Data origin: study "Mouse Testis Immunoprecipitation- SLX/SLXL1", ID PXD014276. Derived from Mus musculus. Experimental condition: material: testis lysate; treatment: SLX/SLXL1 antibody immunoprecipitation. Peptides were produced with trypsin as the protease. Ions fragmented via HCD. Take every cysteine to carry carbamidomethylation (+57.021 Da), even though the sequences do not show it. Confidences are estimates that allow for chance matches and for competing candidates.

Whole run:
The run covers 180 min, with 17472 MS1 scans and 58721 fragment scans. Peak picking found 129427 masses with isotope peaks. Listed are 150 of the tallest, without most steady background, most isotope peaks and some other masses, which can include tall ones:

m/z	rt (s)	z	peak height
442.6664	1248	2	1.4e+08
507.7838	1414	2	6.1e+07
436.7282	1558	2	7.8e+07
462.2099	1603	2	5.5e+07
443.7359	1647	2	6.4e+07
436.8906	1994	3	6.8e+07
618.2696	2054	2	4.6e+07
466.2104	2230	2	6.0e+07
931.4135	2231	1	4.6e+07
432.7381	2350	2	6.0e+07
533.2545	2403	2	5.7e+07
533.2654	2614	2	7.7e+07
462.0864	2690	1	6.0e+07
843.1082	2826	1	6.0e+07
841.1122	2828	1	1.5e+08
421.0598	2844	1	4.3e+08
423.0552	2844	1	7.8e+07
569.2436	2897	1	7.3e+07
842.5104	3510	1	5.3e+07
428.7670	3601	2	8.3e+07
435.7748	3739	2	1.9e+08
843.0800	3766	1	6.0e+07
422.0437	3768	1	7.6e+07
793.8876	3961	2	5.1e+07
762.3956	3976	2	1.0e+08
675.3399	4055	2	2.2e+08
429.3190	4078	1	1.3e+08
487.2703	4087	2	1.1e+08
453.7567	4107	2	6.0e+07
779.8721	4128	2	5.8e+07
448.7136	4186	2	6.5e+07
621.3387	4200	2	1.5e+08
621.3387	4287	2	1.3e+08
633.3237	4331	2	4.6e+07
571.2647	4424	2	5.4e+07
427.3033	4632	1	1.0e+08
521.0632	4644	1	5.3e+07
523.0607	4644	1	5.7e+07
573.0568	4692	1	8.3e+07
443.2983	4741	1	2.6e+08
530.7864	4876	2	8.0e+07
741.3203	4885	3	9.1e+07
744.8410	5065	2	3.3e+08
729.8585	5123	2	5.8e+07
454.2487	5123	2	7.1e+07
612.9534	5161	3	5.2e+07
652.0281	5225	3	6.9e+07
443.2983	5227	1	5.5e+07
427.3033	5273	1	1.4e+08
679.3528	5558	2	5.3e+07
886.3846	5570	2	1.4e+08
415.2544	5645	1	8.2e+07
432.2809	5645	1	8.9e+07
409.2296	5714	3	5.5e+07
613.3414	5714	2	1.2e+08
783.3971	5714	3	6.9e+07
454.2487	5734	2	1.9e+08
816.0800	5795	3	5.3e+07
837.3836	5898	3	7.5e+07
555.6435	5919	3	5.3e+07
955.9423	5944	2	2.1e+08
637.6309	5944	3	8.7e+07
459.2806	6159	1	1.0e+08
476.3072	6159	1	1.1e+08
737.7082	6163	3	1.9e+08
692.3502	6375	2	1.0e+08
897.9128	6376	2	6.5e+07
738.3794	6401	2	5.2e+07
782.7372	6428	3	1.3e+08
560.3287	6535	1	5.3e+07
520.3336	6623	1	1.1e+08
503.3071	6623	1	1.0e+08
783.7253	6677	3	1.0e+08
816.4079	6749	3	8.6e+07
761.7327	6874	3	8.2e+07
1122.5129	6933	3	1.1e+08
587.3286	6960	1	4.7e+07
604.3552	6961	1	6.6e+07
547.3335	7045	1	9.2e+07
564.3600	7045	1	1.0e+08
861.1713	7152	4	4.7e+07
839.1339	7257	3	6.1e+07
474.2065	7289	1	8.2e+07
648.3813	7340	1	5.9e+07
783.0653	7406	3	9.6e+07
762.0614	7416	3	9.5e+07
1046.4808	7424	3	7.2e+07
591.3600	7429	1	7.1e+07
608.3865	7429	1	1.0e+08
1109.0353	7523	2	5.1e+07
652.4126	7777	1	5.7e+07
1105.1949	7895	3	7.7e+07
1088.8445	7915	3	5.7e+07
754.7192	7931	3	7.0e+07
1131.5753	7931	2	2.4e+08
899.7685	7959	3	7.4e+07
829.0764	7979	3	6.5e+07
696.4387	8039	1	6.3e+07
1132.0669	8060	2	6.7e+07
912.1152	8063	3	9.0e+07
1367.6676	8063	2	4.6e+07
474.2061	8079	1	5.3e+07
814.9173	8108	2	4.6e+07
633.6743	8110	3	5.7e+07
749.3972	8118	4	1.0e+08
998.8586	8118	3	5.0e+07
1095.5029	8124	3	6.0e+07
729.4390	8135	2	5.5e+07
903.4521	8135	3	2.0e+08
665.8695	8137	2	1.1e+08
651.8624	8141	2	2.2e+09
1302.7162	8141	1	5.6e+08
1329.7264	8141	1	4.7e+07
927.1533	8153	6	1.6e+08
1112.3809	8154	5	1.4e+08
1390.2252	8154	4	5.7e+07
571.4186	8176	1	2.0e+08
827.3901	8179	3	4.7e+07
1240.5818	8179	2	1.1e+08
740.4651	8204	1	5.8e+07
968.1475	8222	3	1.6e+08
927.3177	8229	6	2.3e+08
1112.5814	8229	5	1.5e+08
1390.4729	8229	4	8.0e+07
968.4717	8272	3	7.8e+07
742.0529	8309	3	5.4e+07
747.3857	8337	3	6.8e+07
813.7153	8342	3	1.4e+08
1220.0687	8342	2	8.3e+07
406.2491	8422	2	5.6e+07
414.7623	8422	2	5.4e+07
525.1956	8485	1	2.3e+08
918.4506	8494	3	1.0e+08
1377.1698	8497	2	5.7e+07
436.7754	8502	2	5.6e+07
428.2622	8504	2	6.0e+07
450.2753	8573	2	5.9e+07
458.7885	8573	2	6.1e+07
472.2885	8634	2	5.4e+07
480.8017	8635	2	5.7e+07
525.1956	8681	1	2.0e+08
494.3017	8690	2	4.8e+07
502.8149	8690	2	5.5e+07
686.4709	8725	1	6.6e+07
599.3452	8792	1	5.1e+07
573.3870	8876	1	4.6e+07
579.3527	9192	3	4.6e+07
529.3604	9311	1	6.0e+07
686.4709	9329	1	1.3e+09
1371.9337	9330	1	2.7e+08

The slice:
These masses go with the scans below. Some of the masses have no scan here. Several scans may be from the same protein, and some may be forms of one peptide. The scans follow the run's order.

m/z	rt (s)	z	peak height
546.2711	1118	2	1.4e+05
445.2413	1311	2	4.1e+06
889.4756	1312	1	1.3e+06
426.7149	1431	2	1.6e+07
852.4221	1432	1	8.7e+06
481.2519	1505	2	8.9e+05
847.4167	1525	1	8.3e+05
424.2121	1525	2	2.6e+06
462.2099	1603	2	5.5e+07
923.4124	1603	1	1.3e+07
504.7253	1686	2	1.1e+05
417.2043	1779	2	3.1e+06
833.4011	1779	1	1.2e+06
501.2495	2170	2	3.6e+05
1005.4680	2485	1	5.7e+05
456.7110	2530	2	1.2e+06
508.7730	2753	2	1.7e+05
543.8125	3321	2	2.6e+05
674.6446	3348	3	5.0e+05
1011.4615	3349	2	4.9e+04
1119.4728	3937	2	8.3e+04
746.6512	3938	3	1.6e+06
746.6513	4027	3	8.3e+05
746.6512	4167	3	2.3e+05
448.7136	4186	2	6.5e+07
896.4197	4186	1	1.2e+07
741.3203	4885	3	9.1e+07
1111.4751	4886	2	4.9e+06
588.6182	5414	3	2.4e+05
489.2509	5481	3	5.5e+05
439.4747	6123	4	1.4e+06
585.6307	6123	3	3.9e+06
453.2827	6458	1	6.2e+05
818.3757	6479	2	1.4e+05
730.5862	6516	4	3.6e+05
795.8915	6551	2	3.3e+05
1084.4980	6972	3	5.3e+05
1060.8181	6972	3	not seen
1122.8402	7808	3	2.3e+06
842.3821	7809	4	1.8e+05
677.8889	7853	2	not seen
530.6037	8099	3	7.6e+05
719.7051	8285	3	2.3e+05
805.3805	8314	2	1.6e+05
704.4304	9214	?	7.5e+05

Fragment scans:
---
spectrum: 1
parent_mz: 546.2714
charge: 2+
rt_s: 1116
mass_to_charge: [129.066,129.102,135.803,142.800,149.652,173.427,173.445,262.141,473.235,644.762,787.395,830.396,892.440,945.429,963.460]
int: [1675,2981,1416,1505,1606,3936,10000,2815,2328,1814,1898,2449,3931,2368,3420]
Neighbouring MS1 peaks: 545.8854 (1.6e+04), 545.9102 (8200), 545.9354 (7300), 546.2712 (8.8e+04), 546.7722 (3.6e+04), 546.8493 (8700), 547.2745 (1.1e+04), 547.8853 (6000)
Possible identities: {"GAASGDKKDDK": "fairly high"}
From: Testicular spindle-associated protein SHCBP1L (Shcbp1l, Q3TTP0)
Assigned peaks: [(129.066, "b2"), (129.102, "y1-H2O"), (262.141, "y2"), (473.235, "y9-H2O++"), (787.395, "y7-H2O"), (830.396, "b9"), (892.440, "y8"), (945.429, "b10")]

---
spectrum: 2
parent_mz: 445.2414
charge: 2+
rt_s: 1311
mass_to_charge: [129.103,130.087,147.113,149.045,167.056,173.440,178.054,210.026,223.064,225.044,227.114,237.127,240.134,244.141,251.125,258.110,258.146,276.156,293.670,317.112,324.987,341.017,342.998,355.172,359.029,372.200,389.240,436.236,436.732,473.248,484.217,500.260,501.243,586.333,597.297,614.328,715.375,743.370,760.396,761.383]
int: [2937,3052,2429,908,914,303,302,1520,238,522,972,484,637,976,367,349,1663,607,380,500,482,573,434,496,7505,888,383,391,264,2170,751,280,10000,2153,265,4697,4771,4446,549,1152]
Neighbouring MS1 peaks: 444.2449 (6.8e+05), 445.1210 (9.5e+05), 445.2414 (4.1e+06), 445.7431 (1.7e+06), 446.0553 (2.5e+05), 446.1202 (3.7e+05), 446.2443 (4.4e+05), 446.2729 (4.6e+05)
Possible identities: {"SRQELEK": "high"}
From: Myosin-11 (Myh11, O08638)
Assigned peaks: [(129.103, "y1-H2O"), (130.087, "y1-NH3"), (147.113, "y1"), (227.114, "b2-NH3"), (244.141, "b2"), (251.125, "b4++"), (258.110, "internal QE"), (258.146, "y2-H2O"), (276.156, "y2"), (355.172, "b3-NH3"), (372.200, "b3"), (389.240, "y3"), (436.236, "precursor-H2O++"), (436.732, "precursor-NH3++"), (473.248, "a4"), (484.217, "b4-NH3"), (501.243, "b4"), (586.333, "a5"), (597.297, "b5-NH3"), (614.328, "b5"), (715.375, "a6"), (743.370, "b6")]

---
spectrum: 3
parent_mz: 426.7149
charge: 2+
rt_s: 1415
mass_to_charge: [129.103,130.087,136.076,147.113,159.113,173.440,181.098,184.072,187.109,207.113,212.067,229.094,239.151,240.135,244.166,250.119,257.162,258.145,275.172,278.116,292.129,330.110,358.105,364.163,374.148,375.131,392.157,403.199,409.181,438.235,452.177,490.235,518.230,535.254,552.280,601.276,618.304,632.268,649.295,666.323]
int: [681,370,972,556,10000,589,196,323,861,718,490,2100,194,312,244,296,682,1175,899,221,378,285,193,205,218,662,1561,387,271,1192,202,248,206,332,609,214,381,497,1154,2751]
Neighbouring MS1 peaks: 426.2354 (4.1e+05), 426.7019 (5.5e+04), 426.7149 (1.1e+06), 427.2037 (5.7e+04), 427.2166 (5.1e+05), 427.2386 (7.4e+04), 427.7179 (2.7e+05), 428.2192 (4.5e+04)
Possible identities: {"SVNNYQK": "high"}
From: Predicted gene 10058 (Gm14632, Q62478)
Assigned peaks: [(129.103, "y1-H2O"), (130.087, "y1-NH3"), (136.076, "imm(Y)"), (147.113, "y1"), (159.113, "a2"), (187.109, "b2"), (229.094, "internal NN"), (250.119, "internal NY-CO"), (257.162, "y2-H2O"), (258.145, "y2-NH3"), (275.172, "y2"), (278.116, "internal NY"), (292.129, "internal YQ"), (392.157, "internal NNY"), (438.235, "y3"), (535.254, "y4-NH3"), (552.280, "y4"), (649.295, "y5-NH3"), (666.323, "y5")]

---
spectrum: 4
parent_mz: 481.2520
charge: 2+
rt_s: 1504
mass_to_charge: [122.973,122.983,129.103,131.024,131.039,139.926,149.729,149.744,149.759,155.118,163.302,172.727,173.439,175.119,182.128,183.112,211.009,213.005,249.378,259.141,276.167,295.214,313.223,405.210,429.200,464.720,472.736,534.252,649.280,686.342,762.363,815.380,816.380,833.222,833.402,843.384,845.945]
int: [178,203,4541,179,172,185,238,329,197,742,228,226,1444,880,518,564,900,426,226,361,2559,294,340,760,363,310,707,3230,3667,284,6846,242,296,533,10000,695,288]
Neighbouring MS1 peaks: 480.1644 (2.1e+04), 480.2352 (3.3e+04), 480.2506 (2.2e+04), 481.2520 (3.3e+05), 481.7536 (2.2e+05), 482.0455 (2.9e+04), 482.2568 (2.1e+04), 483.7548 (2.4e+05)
Possible identities: {"KALDEETR": "high"}
From: Myosin-11 (Myh11, O08638)
Assigned peaks: [(175.119, "y1"), (182.128, "b2-H2O"), (183.112, "b2-NH3"), (259.141, "y2-NH3"), (276.167, "y2"), (295.214, "b3-H2O"), (313.223, "b3"), (405.210, "y3"), (429.200, "internal ALDE"), (472.736, "precursor-NH3++"), (534.252, "y4"), (649.280, "y5"), (686.342, "b6"), (762.363, "y6"), (816.380, "y7-NH3"), (833.402, "y7")]

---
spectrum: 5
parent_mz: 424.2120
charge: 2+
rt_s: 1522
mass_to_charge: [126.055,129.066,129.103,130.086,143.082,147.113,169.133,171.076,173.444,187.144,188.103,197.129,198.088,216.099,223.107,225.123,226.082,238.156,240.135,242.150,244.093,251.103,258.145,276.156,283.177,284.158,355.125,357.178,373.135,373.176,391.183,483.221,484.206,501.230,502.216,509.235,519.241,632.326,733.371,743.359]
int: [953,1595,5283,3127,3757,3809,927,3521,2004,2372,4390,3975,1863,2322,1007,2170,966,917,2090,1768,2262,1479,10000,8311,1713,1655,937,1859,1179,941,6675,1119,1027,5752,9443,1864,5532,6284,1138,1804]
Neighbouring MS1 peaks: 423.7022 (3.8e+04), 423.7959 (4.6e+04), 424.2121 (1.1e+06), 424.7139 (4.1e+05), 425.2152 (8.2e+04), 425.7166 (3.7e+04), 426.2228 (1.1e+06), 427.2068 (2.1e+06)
Possible identities: {"NTLQDEK": "high"}
From: Myosin-11 (Myh11, O08638)
Assigned peaks: [(129.103, "y1-H2O"), (130.086, "y1-NH3"), (147.113, "y1"), (188.103, "a2"), (198.088, "b2-H2O"), (216.099, "b2"), (242.150, "internal LQ"), (244.093, "internal QD"), (258.145, "y2-H2O"), (276.156, "y2"), (355.125, "internal QDE-H2O"), (357.178, "internal LQD"), (373.135, "internal QDE"), (373.176, "y3-H2O"), (391.183, "y3"), (501.230, "y4-H2O"), (502.216, "y4-NH3"), (519.241, "y4"), (632.326, "y5"), (733.371, "y6")]

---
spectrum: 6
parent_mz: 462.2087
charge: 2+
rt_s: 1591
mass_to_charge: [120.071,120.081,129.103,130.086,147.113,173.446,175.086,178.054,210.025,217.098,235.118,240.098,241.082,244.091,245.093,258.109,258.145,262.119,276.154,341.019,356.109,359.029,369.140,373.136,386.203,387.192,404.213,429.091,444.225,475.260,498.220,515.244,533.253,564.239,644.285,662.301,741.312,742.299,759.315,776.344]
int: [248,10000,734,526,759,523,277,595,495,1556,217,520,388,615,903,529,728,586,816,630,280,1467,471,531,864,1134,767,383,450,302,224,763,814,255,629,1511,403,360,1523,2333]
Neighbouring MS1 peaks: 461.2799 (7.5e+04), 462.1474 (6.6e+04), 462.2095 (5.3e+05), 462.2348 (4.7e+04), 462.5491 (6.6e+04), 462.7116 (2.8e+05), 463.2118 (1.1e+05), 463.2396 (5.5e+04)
Possible identities: {"FNEEQEK": "high"}
From: Predicted gene 10058 (Gm14632, Q62478)
Assigned peaks: [(120.081, "imm(F)"), (129.103, "y1-H2O"), (130.086, "y1-NH3"), (147.113, "y1"), (240.098, "internal EQ-H2O"), (244.091, "internal NE"), (245.093, "b2-NH3"), (258.109, "internal EQ"), (258.145, "y2-H2O"), (262.119, "b2"), (276.154, "y2"), (373.136, "internal NEE"), (386.203, "y3-H2O"), (387.192, "y3-NH3"), (404.213, "y3"), (515.244, "y4-H2O"), (533.253, "y4"), (644.285, "y5-H2O"), (662.301, "y5"), (759.315, "y6-NH3"), (776.344, "y6")]

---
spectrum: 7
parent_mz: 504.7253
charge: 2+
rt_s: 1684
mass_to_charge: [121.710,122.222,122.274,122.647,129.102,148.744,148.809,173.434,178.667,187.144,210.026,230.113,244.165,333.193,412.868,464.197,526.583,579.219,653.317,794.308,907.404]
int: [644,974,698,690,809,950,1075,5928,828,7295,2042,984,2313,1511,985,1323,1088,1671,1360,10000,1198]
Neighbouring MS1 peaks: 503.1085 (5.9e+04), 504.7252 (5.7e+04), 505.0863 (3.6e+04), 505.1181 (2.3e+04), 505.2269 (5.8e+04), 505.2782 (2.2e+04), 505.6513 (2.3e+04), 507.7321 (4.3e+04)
Possible identities: {"TLSQDECR": "high"}
From: a variant or close relative of Pleckstrin homology domain containing, family A member 5 (Plekha5, E9Q6H8)
Assigned peaks: [(187.144, "a2"), (464.197, "y3"), (579.219, "y4"), (794.308, "y6"), (907.404, "y7")]

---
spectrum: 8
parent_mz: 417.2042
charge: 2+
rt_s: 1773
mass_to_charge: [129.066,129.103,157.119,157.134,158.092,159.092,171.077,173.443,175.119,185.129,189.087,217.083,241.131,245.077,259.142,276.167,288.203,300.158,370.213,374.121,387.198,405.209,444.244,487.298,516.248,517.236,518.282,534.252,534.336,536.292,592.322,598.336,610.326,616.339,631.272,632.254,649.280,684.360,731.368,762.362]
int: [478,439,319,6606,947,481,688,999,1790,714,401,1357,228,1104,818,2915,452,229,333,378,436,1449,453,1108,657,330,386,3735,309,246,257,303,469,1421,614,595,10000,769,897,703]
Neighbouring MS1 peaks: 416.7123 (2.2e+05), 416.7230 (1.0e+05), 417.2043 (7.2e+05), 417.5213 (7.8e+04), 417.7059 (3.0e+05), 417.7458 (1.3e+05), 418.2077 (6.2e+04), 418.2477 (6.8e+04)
Compared with scan 4, this peptide measures about 128.10 Da lighter. Shared peaks include scan 4's y1, y2, y3, y4, y5 and y6. Shifted by that mass: that scan's b3 to 185.129 (b2 here).
Possible identities: {"ALDEETR": "high"}
From: Myosin-11 (Myh11, O08638)
Assigned peaks: [(157.134, "a2"), (158.092, "y1-NH3"), (175.119, "y1"), (185.129, "b2"), (217.083, "internal DE-CO"), (245.077, "internal DE"), (259.142, "y2-NH3"), (276.167, "y2"), (300.158, "b3"), (374.121, "internal DEE"), (387.198, "y3-H2O"), (405.209, "y3"), (516.248, "y4-H2O"), (534.252, "y4"), (631.272, "y5-H2O"), (632.254, "y5-NH3"), (649.280, "y5"), (762.362, "y6")]

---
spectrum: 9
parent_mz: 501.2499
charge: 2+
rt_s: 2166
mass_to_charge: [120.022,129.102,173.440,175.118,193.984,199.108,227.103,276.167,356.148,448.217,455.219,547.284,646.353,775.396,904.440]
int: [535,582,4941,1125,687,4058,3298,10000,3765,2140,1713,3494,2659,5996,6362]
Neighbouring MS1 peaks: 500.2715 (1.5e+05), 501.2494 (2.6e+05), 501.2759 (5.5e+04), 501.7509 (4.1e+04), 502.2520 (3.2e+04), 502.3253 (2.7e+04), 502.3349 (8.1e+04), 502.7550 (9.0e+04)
Possible identities: {"PEEVVGDTR": "high"}
From: Predicted gene 10058 (Gm14632, Q62478)
Assigned peaks: [(175.118, "y1"), (199.108, "a2"), (227.103, "b2"), (276.167, "y2"), (356.148, "b3"), (448.217, "y4"), (455.219, "b4"), (547.284, "y5"), (646.353, "y6"), (775.396, "y7"), (904.440, "y8")]

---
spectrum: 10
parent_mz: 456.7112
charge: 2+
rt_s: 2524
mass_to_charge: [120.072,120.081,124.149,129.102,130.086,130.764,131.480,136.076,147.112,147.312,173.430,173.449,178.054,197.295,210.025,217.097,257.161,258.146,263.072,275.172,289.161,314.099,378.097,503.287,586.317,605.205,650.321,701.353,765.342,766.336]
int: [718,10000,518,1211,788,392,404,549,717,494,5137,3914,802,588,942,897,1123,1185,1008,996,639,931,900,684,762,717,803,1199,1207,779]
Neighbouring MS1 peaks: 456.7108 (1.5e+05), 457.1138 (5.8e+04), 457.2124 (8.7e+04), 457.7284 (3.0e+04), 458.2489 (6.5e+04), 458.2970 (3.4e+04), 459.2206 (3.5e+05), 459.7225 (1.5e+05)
Possible identities: {"FDM[+15.9949]DIQK": "high"}
From: Predicted gene 10058 (Gm14632, Q62478)
Assigned peaks: [(120.081, "imm(F)"), (129.102, "y1-H2O"), (130.086, "y1-NH3"), (147.112, "y1"), (257.161, "y2-H2O"), (258.146, "y2-NH3"), (275.172, "y2"), (378.097, "internal DM[+15.9949]D"), (503.287, "y4"), (586.317, "y5-CH4SO"), (650.321, "y5"), (765.342, "y6")]

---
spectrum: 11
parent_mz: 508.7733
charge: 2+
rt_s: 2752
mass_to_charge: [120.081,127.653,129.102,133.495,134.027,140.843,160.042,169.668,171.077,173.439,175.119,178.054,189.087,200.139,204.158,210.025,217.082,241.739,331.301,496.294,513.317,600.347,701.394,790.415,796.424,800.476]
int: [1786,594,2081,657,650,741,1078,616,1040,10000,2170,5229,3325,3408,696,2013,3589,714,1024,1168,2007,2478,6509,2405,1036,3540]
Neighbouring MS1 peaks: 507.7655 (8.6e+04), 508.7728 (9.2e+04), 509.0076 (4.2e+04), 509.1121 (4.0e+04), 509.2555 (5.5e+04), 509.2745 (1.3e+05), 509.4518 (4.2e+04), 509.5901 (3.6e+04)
Possible identities: {"SEVTSPIQR": "high"}
From: Pleckstrin homology domain containing, family A member 5 (Plekha5, E9Q6H8)
Assigned peaks: [(175.119, "y1"), (189.087, "a2"), (217.082, "b2"), (513.317, "y4"), (600.347, "y5"), (701.394, "y6")]

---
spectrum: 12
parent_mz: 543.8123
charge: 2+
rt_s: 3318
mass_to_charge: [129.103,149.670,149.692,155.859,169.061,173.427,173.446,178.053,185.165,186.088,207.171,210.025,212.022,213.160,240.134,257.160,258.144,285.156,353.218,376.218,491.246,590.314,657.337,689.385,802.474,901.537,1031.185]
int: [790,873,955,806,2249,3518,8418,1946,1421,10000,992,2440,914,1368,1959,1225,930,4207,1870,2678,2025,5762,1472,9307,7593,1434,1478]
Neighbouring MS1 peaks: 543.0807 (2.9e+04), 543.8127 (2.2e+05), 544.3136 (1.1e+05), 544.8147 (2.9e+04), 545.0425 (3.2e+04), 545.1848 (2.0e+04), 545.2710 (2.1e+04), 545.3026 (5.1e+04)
Possible identities: {"ANVIVVDTQK": "high"}
From: Long-chain-fatty-acid--CoA ligase ACSBG1 (Acsbg1, Q99PU5)
Assigned peaks: [(129.103, "y1-H2O"), (169.061, "b2-NH3"), (185.165, "internal VI-CO"), (186.088, "b2"), (213.160, "internal VI"), (257.160, "a3"), (258.144, "y2-NH3"), (285.156, "b3"), (376.218, "y3"), (491.246, "y4"), (590.314, "y5"), (689.385, "y6"), (802.474, "y7"), (901.537, "y8")]

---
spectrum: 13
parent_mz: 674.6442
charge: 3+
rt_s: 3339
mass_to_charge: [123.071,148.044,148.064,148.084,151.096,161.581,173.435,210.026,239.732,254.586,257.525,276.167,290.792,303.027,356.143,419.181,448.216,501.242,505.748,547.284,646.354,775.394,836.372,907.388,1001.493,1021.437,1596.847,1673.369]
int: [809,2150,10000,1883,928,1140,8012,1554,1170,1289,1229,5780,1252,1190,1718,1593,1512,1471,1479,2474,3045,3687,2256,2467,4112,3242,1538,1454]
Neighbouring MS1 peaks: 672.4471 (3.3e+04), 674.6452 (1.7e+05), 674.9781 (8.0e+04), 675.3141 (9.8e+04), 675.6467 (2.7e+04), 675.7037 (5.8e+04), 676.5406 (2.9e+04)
Compared with scan 9, this peptide measures about 1020.43 Da heavier. The peaks in common include scan 9's y2, y4, y5, y6 and y7.
Possible identities: {"PVTHDDGNANPEEVVGDTR": "fairly high"}
From: Predicted gene 10058 (Gm14632, Q62478)
Assigned peaks: [(276.167, "y2"), (356.143, "internal PEE"), (448.216, "y4"), (501.242, "y9++"), (547.284, "y5"), (646.354, "y6"), (775.394, "y7"), (907.388, "b9"), (1001.493, "y9"), (1021.437, "b10")]

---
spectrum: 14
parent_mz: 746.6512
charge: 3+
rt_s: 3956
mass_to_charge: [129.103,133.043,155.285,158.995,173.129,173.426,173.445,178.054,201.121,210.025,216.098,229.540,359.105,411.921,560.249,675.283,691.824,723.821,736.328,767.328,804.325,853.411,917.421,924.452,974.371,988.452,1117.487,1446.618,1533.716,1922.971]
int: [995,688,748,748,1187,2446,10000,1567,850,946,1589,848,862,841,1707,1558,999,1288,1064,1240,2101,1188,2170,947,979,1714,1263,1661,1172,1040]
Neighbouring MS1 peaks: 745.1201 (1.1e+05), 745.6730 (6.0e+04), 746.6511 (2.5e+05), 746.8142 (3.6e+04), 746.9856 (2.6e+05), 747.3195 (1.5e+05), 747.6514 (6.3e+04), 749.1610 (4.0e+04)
Possible identities: {"LSECSQSPTMEAIEDM[+15.9949]HEK": "high"}
From: Predicted gene 10058 (Gm14632, Q62478)
Assigned peaks: [(129.103, "y1-H2O"), (133.043, "imm(C(cam))"), (173.129, "a2"), (201.121, "b2"), (560.249, "y4"), (675.283, "y5"), (691.824, "y12-CH4SO++"), (723.821, "y12++"), (767.328, "y13++"), (804.325, "y6"), (853.411, "y7-CH4SO"), (917.421, "y7"), (924.452, "y8-CH4SO"), (988.452, "y8"), (1117.487, "y9"), (1446.618, "y12")]

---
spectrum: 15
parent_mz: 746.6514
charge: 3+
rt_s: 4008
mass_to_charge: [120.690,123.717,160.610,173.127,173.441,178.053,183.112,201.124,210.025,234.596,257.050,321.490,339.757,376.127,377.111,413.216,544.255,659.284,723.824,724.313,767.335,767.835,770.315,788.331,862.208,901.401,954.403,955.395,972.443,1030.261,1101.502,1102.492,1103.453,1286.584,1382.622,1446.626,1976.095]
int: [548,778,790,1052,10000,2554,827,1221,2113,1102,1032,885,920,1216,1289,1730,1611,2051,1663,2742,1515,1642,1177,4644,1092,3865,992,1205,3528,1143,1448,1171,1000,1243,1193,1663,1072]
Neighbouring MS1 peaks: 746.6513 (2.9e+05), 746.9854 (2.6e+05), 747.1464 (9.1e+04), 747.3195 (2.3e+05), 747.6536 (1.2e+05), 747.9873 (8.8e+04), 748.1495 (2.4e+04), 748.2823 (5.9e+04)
The same precursor as scan 14. A modification may sit on another residue here, which would move the fragments between the two sites. Recurring here: that scan's b2, y12, y12++ and y13++.
Possible identities: {"LSECSQSPTM[+15.9949]EAIEDMHEK": "high"}
From: Predicted gene 10058 (Gm14632, Q62478)
Assigned peaks: [(173.127, "a2"), (183.112, "b2-H2O"), (201.124, "b2"), (376.127, "internal CSQ"), (377.111, "internal SEC"), (413.216, "y3"), (544.255, "y4"), (659.284, "y5"), (723.824, "y12++"), (767.335, "y13++"), (767.835, "y13++ 13C"), (770.315, "y6-H2O"), (788.331, "y6"), (901.401, "y7"), (972.443, "y8"), (1101.502, "y9"), (1382.622, "y12-CH4SO"), (1446.626, "y12")]

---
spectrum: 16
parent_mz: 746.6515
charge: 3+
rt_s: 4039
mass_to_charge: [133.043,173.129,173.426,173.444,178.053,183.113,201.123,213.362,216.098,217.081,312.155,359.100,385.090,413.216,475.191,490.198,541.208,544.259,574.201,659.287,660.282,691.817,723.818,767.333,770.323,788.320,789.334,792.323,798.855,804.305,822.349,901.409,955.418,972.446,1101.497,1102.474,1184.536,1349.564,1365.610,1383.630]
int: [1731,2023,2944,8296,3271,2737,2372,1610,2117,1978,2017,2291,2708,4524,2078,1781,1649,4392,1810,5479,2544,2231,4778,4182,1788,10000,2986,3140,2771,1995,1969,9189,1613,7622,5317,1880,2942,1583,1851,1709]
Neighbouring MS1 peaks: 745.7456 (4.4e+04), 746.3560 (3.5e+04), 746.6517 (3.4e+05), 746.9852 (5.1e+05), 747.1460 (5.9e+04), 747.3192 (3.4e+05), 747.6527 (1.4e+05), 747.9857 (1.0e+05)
Same precursor as scan 15. The peaks in common include that scan's y4, y5, y6, y7, y8, y9, y12++ and y13++.
Possible identities: {"LSECSQSPTM[+15.9949]EAIEDMHEK": "high"}
From: Predicted gene 10058 (Gm14632, Q62478)
Assigned peaks: [(133.043, "imm(C(cam))"), (173.129, "a2"), (183.113, "b2-H2O"), (201.123, "b2"), (216.098, "internal SQ"), (217.081, "internal SE"), (312.155, "b3-H2O"), (413.216, "y3"), (475.191, "internal PTM[+15.9949]E"), (490.198, "b4"), (544.259, "y4"), (659.287, "y5"), (691.817, "y12-CH4SO++"), (723.818, "y12++"), (767.333, "y13++"), (770.323, "y6-H2O"), (788.320, "y6"), (792.323, "b7"), (822.349, "y14-H2O++"), (901.409, "y7"), (955.418, "y8-NH3"), (972.446, "y8"), (1101.497, "y9"), (1184.536, "y10-CH4SO"), (1349.564, "y11")]

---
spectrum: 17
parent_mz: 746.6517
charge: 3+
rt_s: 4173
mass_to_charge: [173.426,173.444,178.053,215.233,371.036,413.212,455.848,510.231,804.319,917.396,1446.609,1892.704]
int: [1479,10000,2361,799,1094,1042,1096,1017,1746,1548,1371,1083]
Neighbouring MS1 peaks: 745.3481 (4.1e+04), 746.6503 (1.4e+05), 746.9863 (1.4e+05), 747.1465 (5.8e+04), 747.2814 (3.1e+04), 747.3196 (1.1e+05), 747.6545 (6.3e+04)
Possible identities: {"LSECSQSPTMEAIEDM[+15.9949]HEK": "low"}
From: Predicted gene 10058 (Gm14632, Q62478), if the peptide is right
Assigned peaks: [(413.212, "y3"), (804.319, "y6"), (917.396, "y7"), (1446.609, "y12")]

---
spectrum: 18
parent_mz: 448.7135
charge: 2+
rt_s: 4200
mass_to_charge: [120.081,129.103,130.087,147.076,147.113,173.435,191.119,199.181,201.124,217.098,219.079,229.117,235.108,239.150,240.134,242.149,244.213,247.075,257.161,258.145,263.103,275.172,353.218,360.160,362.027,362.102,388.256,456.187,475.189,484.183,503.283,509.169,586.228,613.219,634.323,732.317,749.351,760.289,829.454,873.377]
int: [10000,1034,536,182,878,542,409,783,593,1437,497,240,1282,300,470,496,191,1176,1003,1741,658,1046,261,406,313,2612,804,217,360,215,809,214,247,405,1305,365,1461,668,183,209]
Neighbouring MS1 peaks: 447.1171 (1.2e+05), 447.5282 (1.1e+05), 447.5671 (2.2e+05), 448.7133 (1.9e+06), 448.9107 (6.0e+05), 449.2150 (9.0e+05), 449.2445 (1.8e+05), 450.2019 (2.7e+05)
Relative to scan 10, the neutral mass is about 16.00 Da lighter. Shared peaks include that scan's y1, y2 and y4. Shifted by that mass: scan 10's y5 to 634.323, y6 to 749.351.
Possible identities: {"FDMDIQK": "high"}
From: Predicted gene 10058 (Gm14632, Q62478)
Assigned peaks: [(120.081, "imm(F)"), (129.103, "y1-H2O"), (130.087, "y1-NH3"), (147.113, "y1"), (201.124, "internal DI-CO"), (219.079, "internal DM-CO"), (229.117, "internal DI"), (235.108, "a2"), (242.149, "internal IQ"), (247.075, "internal DM"), (257.161, "y2-H2O"), (258.145, "y2-NH3"), (263.103, "b2"), (275.172, "y2"), (360.160, "internal MDI"), (362.102, "internal DMD"), (388.256, "y3"), (475.189, "internal DMDI"), (503.283, "y4"), (509.169, "b4"), (634.323, "y5"), (732.317, "y6-NH3"), (749.351, "y6")]

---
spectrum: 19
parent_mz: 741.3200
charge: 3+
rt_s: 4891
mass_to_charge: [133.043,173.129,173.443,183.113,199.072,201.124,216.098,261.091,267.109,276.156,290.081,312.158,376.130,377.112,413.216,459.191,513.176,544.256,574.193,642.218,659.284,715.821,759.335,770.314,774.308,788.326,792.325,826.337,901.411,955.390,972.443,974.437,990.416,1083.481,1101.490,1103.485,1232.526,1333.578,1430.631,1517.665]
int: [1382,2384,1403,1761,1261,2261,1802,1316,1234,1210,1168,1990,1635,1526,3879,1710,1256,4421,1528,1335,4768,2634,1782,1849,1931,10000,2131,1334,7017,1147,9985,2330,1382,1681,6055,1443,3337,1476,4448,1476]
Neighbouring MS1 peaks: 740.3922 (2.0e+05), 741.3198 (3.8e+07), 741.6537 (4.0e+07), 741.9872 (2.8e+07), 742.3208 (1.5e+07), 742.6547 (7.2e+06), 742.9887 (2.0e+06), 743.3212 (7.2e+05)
Relative to scan 14, this peptide measures about 15.99 Da lighter. Shared peaks include that scan's b2. Moved by the same mass: that scan's y4 to 544.256, y5 to 659.284, y6 to 788.326, y7 to 901.411, y8 to 972.443.
Possible identities: {"LSECSQSPTMEAIEDMHEK": "high"}
From: Predicted gene 10058 (Gm14632, Q62478)
Assigned peaks: [(133.043, "imm(C(cam))"), (173.129, "a2"), (183.113, "b2-H2O"), (201.124, "b2"), (216.098, "internal SQ"), (261.091, "internal ME"), (267.109, "internal HE"), (276.156, "y2"), (290.081, "internal EC"), (312.158, "b3-H2O"), (376.130, "internal CSQ"), (377.112, "internal SEC"), (413.216, "y3"), (459.191, "internal PTME"), (513.176, "internal EDMH"), (544.256, "y4"), (659.284, "y5"), (715.821, "y12++"), (759.335, "y13++"), (770.314, "y6-H2O"), (774.308, "b7-H2O"), (788.326, "y6"), (792.325, "b7"), (901.411, "y7"), (972.443, "y8"), (990.416, "b9"), (1083.481, "y9-H2O"), (1101.490, "y9"), (1232.526, "y10"), (1333.578, "y11"), (1430.631, "y12"), (1517.665, "y13")]

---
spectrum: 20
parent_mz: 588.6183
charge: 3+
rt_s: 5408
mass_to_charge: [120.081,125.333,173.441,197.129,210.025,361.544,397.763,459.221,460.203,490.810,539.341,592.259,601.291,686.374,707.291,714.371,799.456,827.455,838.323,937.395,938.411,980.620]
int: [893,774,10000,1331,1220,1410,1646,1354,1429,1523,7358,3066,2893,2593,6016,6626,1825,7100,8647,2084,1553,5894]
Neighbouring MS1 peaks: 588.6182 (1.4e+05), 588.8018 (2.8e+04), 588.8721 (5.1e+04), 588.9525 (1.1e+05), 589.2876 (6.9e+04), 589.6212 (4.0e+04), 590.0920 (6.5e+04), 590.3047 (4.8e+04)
Possible identities: {"KLEDDILVMDDQN[+0.9840]SK": "medium", "KLEDDILVMDDQ[+0.9840]NSK": "very low"}
From: Myosin-11 (Myh11, O08638)
Assigned peaks under the best match: [(459.221, "y4-H2O"), (460.203, "y4-NH3"), (592.259, "y5"), (601.291, "b5"), (686.374, "a6"), (707.291, "y6"), (714.371, "b6"), (799.456, "a7"), (827.455, "b7"), (838.323, "y7"), (937.395, "y8")]

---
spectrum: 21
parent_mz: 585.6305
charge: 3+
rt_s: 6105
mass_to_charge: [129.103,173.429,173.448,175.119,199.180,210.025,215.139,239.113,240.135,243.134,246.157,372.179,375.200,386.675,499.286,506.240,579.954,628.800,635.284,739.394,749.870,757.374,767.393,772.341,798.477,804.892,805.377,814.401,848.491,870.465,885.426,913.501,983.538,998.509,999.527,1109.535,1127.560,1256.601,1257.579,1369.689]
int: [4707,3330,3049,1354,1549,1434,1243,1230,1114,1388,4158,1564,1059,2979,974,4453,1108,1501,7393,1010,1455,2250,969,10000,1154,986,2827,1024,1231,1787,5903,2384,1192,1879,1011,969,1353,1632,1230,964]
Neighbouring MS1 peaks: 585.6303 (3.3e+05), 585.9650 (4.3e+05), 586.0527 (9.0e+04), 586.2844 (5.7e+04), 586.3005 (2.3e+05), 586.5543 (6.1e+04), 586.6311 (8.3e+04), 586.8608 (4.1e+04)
Possible identities: {"KQELEEILHEMEAR": "high"}
From: Myosin-11 (Myh11, O08638)
Assigned peaks: [(175.119, "y1"), (215.139, "internal EL-CO"), (240.135, "b2-NH3"), (243.134, "internal EL"), (246.157, "y2"), (372.179, "internal ELE"), (375.200, "y3"), (386.675, "y6++"), (499.286, "b4"), (506.240, "y4"), (579.954, "precursor-NH3+++"), (628.800, "y10++"), (635.284, "y5"), (749.870, "y12++"), (757.374, "b6"), (772.341, "y6"), (804.892, "y13-H2O++"), (805.377, "y13-NH3++"), (870.465, "b7"), (885.426, "y7"), (983.538, "b8"), (998.509, "y8"), (1109.535, "y9-H2O"), (1127.560, "y9"), (1256.601, "y10"), (1369.689, "y11")]

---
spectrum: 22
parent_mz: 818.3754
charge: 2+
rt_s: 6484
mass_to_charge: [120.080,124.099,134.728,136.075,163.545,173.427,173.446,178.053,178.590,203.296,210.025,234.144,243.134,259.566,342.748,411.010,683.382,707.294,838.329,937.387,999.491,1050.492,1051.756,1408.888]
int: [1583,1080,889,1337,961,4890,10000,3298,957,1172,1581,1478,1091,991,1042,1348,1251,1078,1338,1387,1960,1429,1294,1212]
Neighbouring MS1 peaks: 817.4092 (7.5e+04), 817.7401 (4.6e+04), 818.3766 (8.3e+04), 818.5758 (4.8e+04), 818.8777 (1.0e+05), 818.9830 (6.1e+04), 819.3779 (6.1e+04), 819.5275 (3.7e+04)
Possible identities: {"LEDDILVMDDQN[+0.9840]SK": "fairly high", "LEDDILVMDDQ[+0.9840]NSK": "very low"}
From: Myosin-11 (Myh11, O08638)
Assigned peaks under the best match: [(234.144, "y2"), (243.134, "b2"), (707.294, "y6"), (838.329, "y7"), (937.387, "y8"), (1050.492, "y9")]

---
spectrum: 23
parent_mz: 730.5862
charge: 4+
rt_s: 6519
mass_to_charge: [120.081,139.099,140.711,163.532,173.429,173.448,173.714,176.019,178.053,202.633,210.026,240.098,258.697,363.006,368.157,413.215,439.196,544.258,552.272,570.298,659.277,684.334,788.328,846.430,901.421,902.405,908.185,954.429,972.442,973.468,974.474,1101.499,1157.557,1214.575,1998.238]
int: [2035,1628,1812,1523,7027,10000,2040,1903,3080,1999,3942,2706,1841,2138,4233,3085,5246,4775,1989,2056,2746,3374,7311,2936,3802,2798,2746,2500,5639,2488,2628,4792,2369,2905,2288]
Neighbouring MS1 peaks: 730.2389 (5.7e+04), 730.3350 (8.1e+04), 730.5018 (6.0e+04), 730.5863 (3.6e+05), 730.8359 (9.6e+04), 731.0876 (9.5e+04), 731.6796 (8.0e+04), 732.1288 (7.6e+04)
Possible identities: {"EQQALNLSECSQSQTLEAIEDMHEK selected as M+1": "fairly high", "EQQALKLSECSQSPTMEAIEDMHEK": "very low"}
From: a variant or close relative of Predicted gene 10058 (Gm14632, Q62478)
Assigned peaks under the best match: [(240.098, "b2-H2O"), (368.157, "b3-H2O"), (413.215, "y3"), (439.196, "b4-H2O"), (544.258, "y4"), (552.272, "b5-H2O"), (570.298, "b5"), (659.277, "y5"), (684.334, "b6"), (788.328, "y6"), (901.421, "y7"), (954.429, "y8-H2O"), (972.442, "y8"), (1101.499, "y9"), (1214.575, "y10")]

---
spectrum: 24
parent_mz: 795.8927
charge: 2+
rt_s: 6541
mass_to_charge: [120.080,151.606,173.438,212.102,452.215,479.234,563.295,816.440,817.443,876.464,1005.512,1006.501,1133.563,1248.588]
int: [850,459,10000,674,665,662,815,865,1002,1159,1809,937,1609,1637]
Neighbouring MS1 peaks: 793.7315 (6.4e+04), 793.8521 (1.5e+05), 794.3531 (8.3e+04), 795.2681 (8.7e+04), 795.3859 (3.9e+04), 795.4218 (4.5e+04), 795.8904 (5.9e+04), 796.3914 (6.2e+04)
Possible identities: {"AASLDGAEEALWTTR": "fairly high"}
From: Long-chain-fatty-acid--CoA ligase ACSBG1 (Acsbg1, Q99PU5)
Assigned peaks: [(212.102, "b3-H2O"), (563.295, "y4"), (876.464, "y7"), (1005.512, "y8"), (1133.563, "y10"), (1248.588, "y11")]

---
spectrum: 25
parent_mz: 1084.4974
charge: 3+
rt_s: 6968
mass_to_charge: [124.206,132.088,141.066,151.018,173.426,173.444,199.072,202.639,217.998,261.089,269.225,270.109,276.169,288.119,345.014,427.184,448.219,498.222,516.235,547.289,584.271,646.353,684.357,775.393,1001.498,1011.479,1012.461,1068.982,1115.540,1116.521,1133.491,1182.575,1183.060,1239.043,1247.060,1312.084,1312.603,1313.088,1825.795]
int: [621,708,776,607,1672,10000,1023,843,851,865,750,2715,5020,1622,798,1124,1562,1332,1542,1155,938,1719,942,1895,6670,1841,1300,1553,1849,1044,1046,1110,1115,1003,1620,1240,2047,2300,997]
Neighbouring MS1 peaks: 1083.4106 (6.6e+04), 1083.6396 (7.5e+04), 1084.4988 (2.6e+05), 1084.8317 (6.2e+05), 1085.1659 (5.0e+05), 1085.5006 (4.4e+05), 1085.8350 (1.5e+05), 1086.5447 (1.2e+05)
Against scan 13, the neutral mass is about 1229.56 Da heavier. Recurring here: scan 13's y2, y4, y5, y6, y7 and y9.
Possible identities: {"ASELDLMEVQNPVTHDDGNANPEEVVGDTR": "fairly high"}
From: Predicted gene 10058 (Gm14632, Q62478)
Assigned peaks: [(141.066, "b2-H2O"), (261.089, "internal ME"), (270.109, "b3-H2O"), (276.169, "y2"), (288.119, "b3"), (448.219, "y4"), (498.222, "b5-H2O"), (516.235, "b5"), (547.289, "y5"), (646.353, "y6"), (775.393, "y7"), (1001.498, "y9"), (1011.479, "y19++"), (1068.982, "b20++"), (1115.540, "y10"), (1116.521, "b10"), (1239.043, "b23++"), (1312.084, "y24++"), (1825.795, "y17")]

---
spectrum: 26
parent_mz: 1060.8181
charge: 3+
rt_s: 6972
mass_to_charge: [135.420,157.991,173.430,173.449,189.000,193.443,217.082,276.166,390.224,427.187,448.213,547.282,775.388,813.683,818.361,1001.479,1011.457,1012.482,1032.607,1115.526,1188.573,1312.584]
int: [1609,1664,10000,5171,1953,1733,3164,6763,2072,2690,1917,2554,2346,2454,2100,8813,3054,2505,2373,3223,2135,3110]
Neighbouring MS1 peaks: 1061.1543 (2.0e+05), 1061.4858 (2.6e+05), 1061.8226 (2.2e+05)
Relative to scan 25, this peptide measures about 71.04 Da lighter. Shared peaks include scan 25's y2, y4, y5, y7, y9, y10 and y19++. Moved by the same mass: scan 25's b3 to 217.082 (b2 here).
Possible identities: {"SELDLMEVQNPVTHDDGNANPEEVVGDTR": "fairly high"}
From: Predicted gene 10058 (Gm14632, Q62478)
Assigned peaks: [(217.082, "b2"), (276.166, "y2"), (427.187, "b4-H2O"), (448.213, "y4"), (547.282, "y5"), (775.388, "y7"), (818.361, "b7"), (1001.479, "y9"), (1011.457, "y19++"), (1115.526, "y10")]

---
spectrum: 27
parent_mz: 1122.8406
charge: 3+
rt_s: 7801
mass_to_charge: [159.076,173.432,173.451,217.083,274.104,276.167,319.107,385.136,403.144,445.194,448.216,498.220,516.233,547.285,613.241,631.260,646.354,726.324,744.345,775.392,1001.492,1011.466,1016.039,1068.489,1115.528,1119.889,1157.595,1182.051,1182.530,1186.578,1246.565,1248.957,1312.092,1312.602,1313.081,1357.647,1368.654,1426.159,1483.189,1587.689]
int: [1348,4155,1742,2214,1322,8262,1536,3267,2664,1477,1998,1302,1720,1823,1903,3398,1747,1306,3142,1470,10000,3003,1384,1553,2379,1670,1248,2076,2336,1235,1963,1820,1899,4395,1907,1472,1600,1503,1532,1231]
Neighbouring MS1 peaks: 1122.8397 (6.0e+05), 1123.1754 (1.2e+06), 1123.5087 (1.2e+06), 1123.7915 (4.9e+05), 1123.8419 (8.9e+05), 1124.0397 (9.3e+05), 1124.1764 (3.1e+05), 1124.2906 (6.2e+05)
Relative to scan 25, the neutral mass is about 115.03 Da heavier. The peaks in common include that scan's y4, y5, y6, y7, y9, y10, y19++ and y24++. Shifted by that mass: that scan's b3 to 403.144 (b4 here), b5 to 631.260 (b6 here).
Possible identities: {"N[+0.9840]ASELDLMEVQNPVTHDDGNANPEEVVGDTR": "high"}
From: Predicted gene 10058 (Gm14632, Q62478)
Assigned peaks: [(159.076, "a2"), (217.083, "internal SE"), (274.104, "b3"), (276.167, "y2"), (385.136, "b4-H2O"), (403.144, "b4"), (445.194, "internal SELD"), (448.216, "y4"), (498.220, "b5-H2O"), (516.233, "b5"), (547.285, "y5"), (613.241, "b6-H2O"), (631.260, "b6"), (646.354, "y6"), (726.324, "b7-H2O"), (744.345, "b7"), (775.392, "y7"), (1001.492, "y9"), (1011.466, "y19++"), (1068.489, "y20++"), (1115.528, "y10"), (1182.051, "y22++"), (1186.578, "y11"), (1246.565, "y23++"), (1312.092, "y24++"), (1312.602, "y24++ 13C"), (1357.647, "y13"), (1426.159, "y26++"), (1587.689, "y15")]

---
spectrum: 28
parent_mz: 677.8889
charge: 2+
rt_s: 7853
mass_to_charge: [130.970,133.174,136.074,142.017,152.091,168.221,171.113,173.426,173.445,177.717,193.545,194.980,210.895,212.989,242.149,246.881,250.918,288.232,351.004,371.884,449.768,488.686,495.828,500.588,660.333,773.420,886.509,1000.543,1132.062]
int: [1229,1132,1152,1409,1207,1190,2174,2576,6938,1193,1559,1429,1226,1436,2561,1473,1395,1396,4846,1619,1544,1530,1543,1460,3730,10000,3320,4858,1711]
Possible identities: {"LGALNILEEINR": "high"}
From: Armadillo repeat-containing protein 3 (Armc3, A2AU72)
Assigned peaks: [(171.113, "b2"), (242.149, "b3"), (660.333, "y5"), (773.420, "y6"), (886.509, "y7"), (1000.543, "y8")]

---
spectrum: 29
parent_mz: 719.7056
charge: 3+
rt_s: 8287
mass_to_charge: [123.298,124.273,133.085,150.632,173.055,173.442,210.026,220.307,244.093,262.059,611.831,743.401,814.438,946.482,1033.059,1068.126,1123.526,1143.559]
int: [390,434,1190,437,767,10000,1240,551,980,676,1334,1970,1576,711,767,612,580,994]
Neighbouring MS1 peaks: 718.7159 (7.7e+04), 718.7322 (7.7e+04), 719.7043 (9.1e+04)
Possible identities: {"DGAIANAATVLTNMATQEPLR": "low"}
From: Armadillo repeat-containing protein 3 (Armc3, A2AU72), if the peptide is right
Assigned peaks: [(173.055, "b2"), (244.093, "b3"), (743.401, "y6"), (814.438, "y7"), (1143.559, "y10-NH3")]

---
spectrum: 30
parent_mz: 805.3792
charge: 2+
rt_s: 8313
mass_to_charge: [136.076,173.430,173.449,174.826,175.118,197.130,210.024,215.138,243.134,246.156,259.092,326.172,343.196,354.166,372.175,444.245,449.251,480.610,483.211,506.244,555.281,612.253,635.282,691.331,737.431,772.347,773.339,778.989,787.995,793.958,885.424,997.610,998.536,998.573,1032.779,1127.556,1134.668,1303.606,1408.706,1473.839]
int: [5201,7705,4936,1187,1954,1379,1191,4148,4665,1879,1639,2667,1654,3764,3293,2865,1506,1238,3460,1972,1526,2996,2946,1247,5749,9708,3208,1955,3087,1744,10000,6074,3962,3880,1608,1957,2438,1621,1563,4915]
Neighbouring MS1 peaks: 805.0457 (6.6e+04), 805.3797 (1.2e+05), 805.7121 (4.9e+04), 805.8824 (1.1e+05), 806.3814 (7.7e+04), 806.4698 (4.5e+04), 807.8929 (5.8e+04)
Compared with scan 21, the neutral mass is about 145.13 Da lighter. Shared peaks include that scan's y1, y2, y4, y5, y6, y7 and y9. Shifted by that mass: scan 21's b4 to 354.166 (b3 here), b6 to 612.253 (b5 here).
Possible identities: {"[-17.0265]-QELEEILHEMEAR": "high"}
From: Myosin-11 (Myh11, O08638)
Assigned peaks: [(175.118, "y1"), (246.156, "y2"), (326.172, "a3"), (354.166, "b3"), (372.175, "internal ELE"), (483.211, "b4"), (506.244, "y4"), (555.281, "y9-H2O++"), (612.253, "b5"), (635.282, "y5"), (772.347, "y6"), (885.424, "y7"), (1127.556, "y9")]

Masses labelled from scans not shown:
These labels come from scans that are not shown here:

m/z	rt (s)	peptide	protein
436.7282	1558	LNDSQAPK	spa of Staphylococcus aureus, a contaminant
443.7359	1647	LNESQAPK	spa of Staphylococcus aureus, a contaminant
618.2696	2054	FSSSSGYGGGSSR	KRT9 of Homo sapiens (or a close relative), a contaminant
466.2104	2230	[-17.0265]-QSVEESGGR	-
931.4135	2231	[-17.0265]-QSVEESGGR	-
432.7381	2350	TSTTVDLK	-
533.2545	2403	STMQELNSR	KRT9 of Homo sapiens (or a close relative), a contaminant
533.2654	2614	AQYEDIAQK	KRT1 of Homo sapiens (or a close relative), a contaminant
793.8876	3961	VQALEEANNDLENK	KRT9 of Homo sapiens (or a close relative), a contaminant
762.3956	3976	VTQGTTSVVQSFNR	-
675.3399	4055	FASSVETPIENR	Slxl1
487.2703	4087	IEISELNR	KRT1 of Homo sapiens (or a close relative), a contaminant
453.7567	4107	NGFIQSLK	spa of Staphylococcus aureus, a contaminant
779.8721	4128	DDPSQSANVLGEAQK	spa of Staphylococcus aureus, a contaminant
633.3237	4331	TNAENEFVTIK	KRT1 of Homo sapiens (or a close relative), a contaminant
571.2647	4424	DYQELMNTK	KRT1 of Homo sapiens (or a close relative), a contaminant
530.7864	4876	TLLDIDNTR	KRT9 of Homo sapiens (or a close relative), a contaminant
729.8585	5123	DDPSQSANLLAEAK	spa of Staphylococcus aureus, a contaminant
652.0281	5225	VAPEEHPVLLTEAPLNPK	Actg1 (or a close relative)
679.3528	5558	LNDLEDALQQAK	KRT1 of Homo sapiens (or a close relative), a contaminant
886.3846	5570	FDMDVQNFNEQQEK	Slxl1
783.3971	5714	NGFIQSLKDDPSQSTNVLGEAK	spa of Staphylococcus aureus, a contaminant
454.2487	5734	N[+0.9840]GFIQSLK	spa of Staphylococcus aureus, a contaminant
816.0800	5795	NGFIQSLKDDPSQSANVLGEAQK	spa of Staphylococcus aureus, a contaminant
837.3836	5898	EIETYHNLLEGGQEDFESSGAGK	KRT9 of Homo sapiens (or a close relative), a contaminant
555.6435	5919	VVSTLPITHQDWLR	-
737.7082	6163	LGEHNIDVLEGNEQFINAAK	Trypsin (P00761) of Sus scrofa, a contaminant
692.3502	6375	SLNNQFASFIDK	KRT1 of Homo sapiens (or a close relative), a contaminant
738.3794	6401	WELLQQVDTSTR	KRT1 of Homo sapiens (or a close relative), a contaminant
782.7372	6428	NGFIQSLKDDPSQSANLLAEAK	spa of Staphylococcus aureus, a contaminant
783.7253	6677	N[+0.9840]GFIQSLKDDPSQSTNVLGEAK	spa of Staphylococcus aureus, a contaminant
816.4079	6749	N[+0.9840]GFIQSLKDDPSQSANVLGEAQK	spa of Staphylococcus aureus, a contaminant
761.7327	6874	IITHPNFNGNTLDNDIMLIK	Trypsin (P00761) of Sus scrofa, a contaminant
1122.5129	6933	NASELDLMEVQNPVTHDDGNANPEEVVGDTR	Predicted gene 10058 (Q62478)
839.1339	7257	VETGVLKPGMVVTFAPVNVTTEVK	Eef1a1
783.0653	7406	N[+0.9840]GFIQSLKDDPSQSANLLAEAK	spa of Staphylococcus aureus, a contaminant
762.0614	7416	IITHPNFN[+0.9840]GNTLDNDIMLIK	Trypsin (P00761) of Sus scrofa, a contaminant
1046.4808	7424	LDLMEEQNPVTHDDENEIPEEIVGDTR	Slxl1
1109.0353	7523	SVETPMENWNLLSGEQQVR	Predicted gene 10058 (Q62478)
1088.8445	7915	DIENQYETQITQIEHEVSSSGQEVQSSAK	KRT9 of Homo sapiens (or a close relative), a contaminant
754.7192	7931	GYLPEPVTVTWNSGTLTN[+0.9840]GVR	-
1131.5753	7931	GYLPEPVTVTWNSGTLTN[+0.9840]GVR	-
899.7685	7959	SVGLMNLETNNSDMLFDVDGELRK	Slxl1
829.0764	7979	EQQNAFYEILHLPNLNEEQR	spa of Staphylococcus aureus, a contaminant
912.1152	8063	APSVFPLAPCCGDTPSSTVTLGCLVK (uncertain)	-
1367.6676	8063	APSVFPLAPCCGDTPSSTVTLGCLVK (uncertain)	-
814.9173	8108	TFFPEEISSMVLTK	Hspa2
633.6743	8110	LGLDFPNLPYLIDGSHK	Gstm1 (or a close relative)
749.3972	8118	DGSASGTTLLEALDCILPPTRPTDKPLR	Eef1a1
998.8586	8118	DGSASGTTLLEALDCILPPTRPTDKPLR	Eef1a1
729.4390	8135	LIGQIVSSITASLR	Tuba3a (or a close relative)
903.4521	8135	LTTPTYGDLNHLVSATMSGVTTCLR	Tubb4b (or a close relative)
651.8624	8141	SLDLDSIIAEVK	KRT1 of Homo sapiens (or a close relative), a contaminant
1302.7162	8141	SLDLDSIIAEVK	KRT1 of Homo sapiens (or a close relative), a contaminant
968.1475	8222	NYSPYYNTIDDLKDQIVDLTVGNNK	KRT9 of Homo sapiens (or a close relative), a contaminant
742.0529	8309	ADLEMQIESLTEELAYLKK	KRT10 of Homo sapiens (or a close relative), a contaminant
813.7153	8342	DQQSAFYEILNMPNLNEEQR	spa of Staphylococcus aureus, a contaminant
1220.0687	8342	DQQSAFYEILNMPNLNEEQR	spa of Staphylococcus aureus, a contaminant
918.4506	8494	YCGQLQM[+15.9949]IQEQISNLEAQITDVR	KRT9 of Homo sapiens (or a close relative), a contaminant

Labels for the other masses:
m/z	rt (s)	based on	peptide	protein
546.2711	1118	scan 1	GAASGDKKDDK	Shcbp1l
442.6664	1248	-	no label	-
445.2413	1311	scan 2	SRQELEK	Myh11
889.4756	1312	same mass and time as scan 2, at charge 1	SRQELEK	Myh11
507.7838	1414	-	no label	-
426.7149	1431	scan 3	SVNNYQK	Predicted gene 10058 (Q62478)
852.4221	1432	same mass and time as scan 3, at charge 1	SVNNYQK	Predicted gene 10058 (Q62478)
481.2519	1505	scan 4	KALDEETR	Myh11
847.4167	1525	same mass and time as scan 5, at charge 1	NTLQDEK	Myh11
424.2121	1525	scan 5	NTLQDEK	Myh11
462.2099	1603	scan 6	FNEEQEK	Predicted gene 10058 (Q62478)
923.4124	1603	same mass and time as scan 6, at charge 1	FNEEQEK	Predicted gene 10058 (Q62478)
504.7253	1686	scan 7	TLSQDECR	a variant or close relative of Plekha5
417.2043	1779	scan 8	ALDEETR	Myh11
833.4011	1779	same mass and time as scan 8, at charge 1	ALDEETR	Myh11
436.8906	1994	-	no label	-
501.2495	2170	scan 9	PEEVVGDTR	Predicted gene 10058 (Q62478)
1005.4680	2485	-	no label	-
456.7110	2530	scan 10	FDM[+15.9949]DIQK	Predicted gene 10058 (Q62478)
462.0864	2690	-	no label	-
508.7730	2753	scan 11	SEVTSPIQR	Plekha5
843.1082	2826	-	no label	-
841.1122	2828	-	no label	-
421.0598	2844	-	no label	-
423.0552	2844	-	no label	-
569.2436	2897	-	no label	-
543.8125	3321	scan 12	ANVIVVDTQK	Acsbg1
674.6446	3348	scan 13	PVTHDDGNANPEEVVGDTR	Predicted gene 10058 (Q62478)
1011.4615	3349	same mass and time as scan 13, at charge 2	PVTHDDGNANPEEVVGDTR	Predicted gene 10058 (Q62478)
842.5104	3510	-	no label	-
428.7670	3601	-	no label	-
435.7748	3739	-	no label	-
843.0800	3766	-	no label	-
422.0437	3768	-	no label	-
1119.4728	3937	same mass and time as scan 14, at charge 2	LSECSQSPTMEAIEDM[+15.9949]HEK	Predicted gene 10058 (Q62478)
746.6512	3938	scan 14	LSECSQSPTMEAIEDM[+15.9949]HEK	Predicted gene 10058 (Q62478)
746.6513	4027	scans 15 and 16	LSECSQSPTM[+15.9949]EAIEDMHEK	Predicted gene 10058 (Q62478)
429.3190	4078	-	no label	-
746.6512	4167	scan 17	LSECSQSPTMEAIEDM[+15.9949]HEK (uncertain)	Predicted gene 10058 (Q62478), if the peptide is right
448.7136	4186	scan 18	FDMDIQK	Predicted gene 10058 (Q62478)
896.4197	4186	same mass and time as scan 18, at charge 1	FDMDIQK	Predicted gene 10058 (Q62478)
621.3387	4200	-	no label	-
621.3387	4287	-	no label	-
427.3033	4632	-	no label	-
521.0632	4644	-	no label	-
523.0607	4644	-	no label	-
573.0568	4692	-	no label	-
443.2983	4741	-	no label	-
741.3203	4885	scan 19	LSECSQSPTMEAIEDMHEK	Predicted gene 10058 (Q62478)
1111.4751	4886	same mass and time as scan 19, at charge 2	LSECSQSPTMEAIEDMHEK	Predicted gene 10058 (Q62478)
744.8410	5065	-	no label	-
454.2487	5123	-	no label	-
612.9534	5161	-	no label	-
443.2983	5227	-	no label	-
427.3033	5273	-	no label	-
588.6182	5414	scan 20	KLEDDILVMDDQN[+0.9840]SK (site uncertain)	Myh11
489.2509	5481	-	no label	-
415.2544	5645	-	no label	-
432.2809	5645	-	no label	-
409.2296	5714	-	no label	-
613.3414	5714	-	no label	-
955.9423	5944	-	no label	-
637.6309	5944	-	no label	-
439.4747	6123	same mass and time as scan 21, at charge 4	KQELEEILHEMEAR	Myh11
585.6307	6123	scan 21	KQELEEILHEMEAR	Myh11
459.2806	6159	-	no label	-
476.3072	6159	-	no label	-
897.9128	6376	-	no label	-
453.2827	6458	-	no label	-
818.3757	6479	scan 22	LEDDILVMDDQN[+0.9840]SK (site uncertain)	Myh11
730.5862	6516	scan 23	EQQALNLSECSQSQTLEAIEDMHEK selected as M+1	a variant or close relative of Predicted gene 10058 (Q62478)
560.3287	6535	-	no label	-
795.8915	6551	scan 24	AASLDGAEEALWTTR	Acsbg1
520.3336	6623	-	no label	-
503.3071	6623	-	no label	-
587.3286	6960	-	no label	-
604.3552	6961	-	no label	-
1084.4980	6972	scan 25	ASELDLMEVQNPVTHDDGNANPEEVVGDTR	Predicted gene 10058 (Q62478)
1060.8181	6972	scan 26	SELDLMEVQNPVTHDDGNANPEEVVGDTR	Predicted gene 10058 (Q62478)
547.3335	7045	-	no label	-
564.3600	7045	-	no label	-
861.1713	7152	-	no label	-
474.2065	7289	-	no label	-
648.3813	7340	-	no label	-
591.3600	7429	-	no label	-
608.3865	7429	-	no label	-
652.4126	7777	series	probably an ethoxylated polymer, one of a series with steps of C2H4O	-
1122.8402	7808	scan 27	N[+0.9840]ASELDLMEVQNPVTHDDGNANPEEVVGDTR	Predicted gene 10058 (Q62478)
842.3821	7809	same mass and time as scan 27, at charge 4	N[+0.9840]ASELDLMEVQNPVTHDDGNANPEEVVGDTR	Predicted gene 10058 (Q62478)
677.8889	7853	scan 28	LGALNILEEINR	Armc3
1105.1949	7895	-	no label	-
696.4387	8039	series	probably an ethoxylated polymer, one of a series with steps of C2H4O	-
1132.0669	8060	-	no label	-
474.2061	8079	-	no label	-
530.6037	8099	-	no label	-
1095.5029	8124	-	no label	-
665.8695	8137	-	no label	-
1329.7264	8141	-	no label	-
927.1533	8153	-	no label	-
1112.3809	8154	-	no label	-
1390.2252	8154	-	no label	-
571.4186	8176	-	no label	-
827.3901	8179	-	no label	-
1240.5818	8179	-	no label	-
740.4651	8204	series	probably an ethoxylated polymer, one of a series with steps of C2H4O	-
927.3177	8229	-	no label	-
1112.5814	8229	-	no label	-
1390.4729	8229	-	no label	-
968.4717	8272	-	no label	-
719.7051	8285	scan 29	DGAIANAATVLTNMATQEPLR (uncertain)	Armc3, if the peptide is right
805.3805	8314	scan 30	[-17.0265]-QELEEILHEMEAR	Myh11
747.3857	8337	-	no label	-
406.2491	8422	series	probably an ethoxylated polymer, one of a series with steps of C2H4O	-
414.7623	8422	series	probably an ethoxylated polymer, one of a series with steps of C2H4O	-
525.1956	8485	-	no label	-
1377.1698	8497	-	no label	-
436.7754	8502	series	probably an ethoxylated polymer, one of a series with steps of C2H4O	-
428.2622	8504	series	probably an ethoxylated polymer, one of a series with steps of C2H4O	-
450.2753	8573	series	probably an ethoxylated polymer, one of a series with steps of C2H4O	-
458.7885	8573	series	probably an ethoxylated polymer, one of a series with steps of C2H4O	-
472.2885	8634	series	probably an ethoxylated polymer, one of a series with steps of C2H4O	-
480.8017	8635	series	probably an ethoxylated polymer, one of a series with steps of C2H4O	-
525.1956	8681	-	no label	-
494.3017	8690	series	probably an ethoxylated polymer, one of a series with steps of C2H4O	-
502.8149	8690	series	probably an ethoxylated polymer, one of a series with steps of C2H4O	-
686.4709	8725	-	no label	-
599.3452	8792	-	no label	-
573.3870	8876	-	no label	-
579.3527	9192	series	probably an ethoxylated polymer, one of a series with steps of C2H4O	-
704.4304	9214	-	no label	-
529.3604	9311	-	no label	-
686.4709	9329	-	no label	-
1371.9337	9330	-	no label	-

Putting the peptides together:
- Scans 2, 4, 5, 8, 20, 21, 22 and 30: 8 peptides of Myosin-11 (Myh11, O08638). These scans cover residues 917-930, 982-996, 1049-1055, 1181-1188 and 1725-1731 of its 1972 residues.
- Scans 3, 6, 9, 10, 13, 14, 15, 16, 18, 19, 23, 25, 26 and 27: 10 peptides of Predicted gene 10058 (Gm14632, Q62478) or of its close relatives. Scan 17 may belong here too.
- Scans 7 and 11: 2 peptides of Pleckstrin homology domain containing, family A member 5 (Plekha5, E9Q6H8) or of its close relatives.
- Scans 12 and 24: 2 peptides of Long-chain-fatty-acid--CoA ligase ACSBG1 (Acsbg1, Q99PU5). These scans cover residues 68-82 and 202-211 of its 721 residues.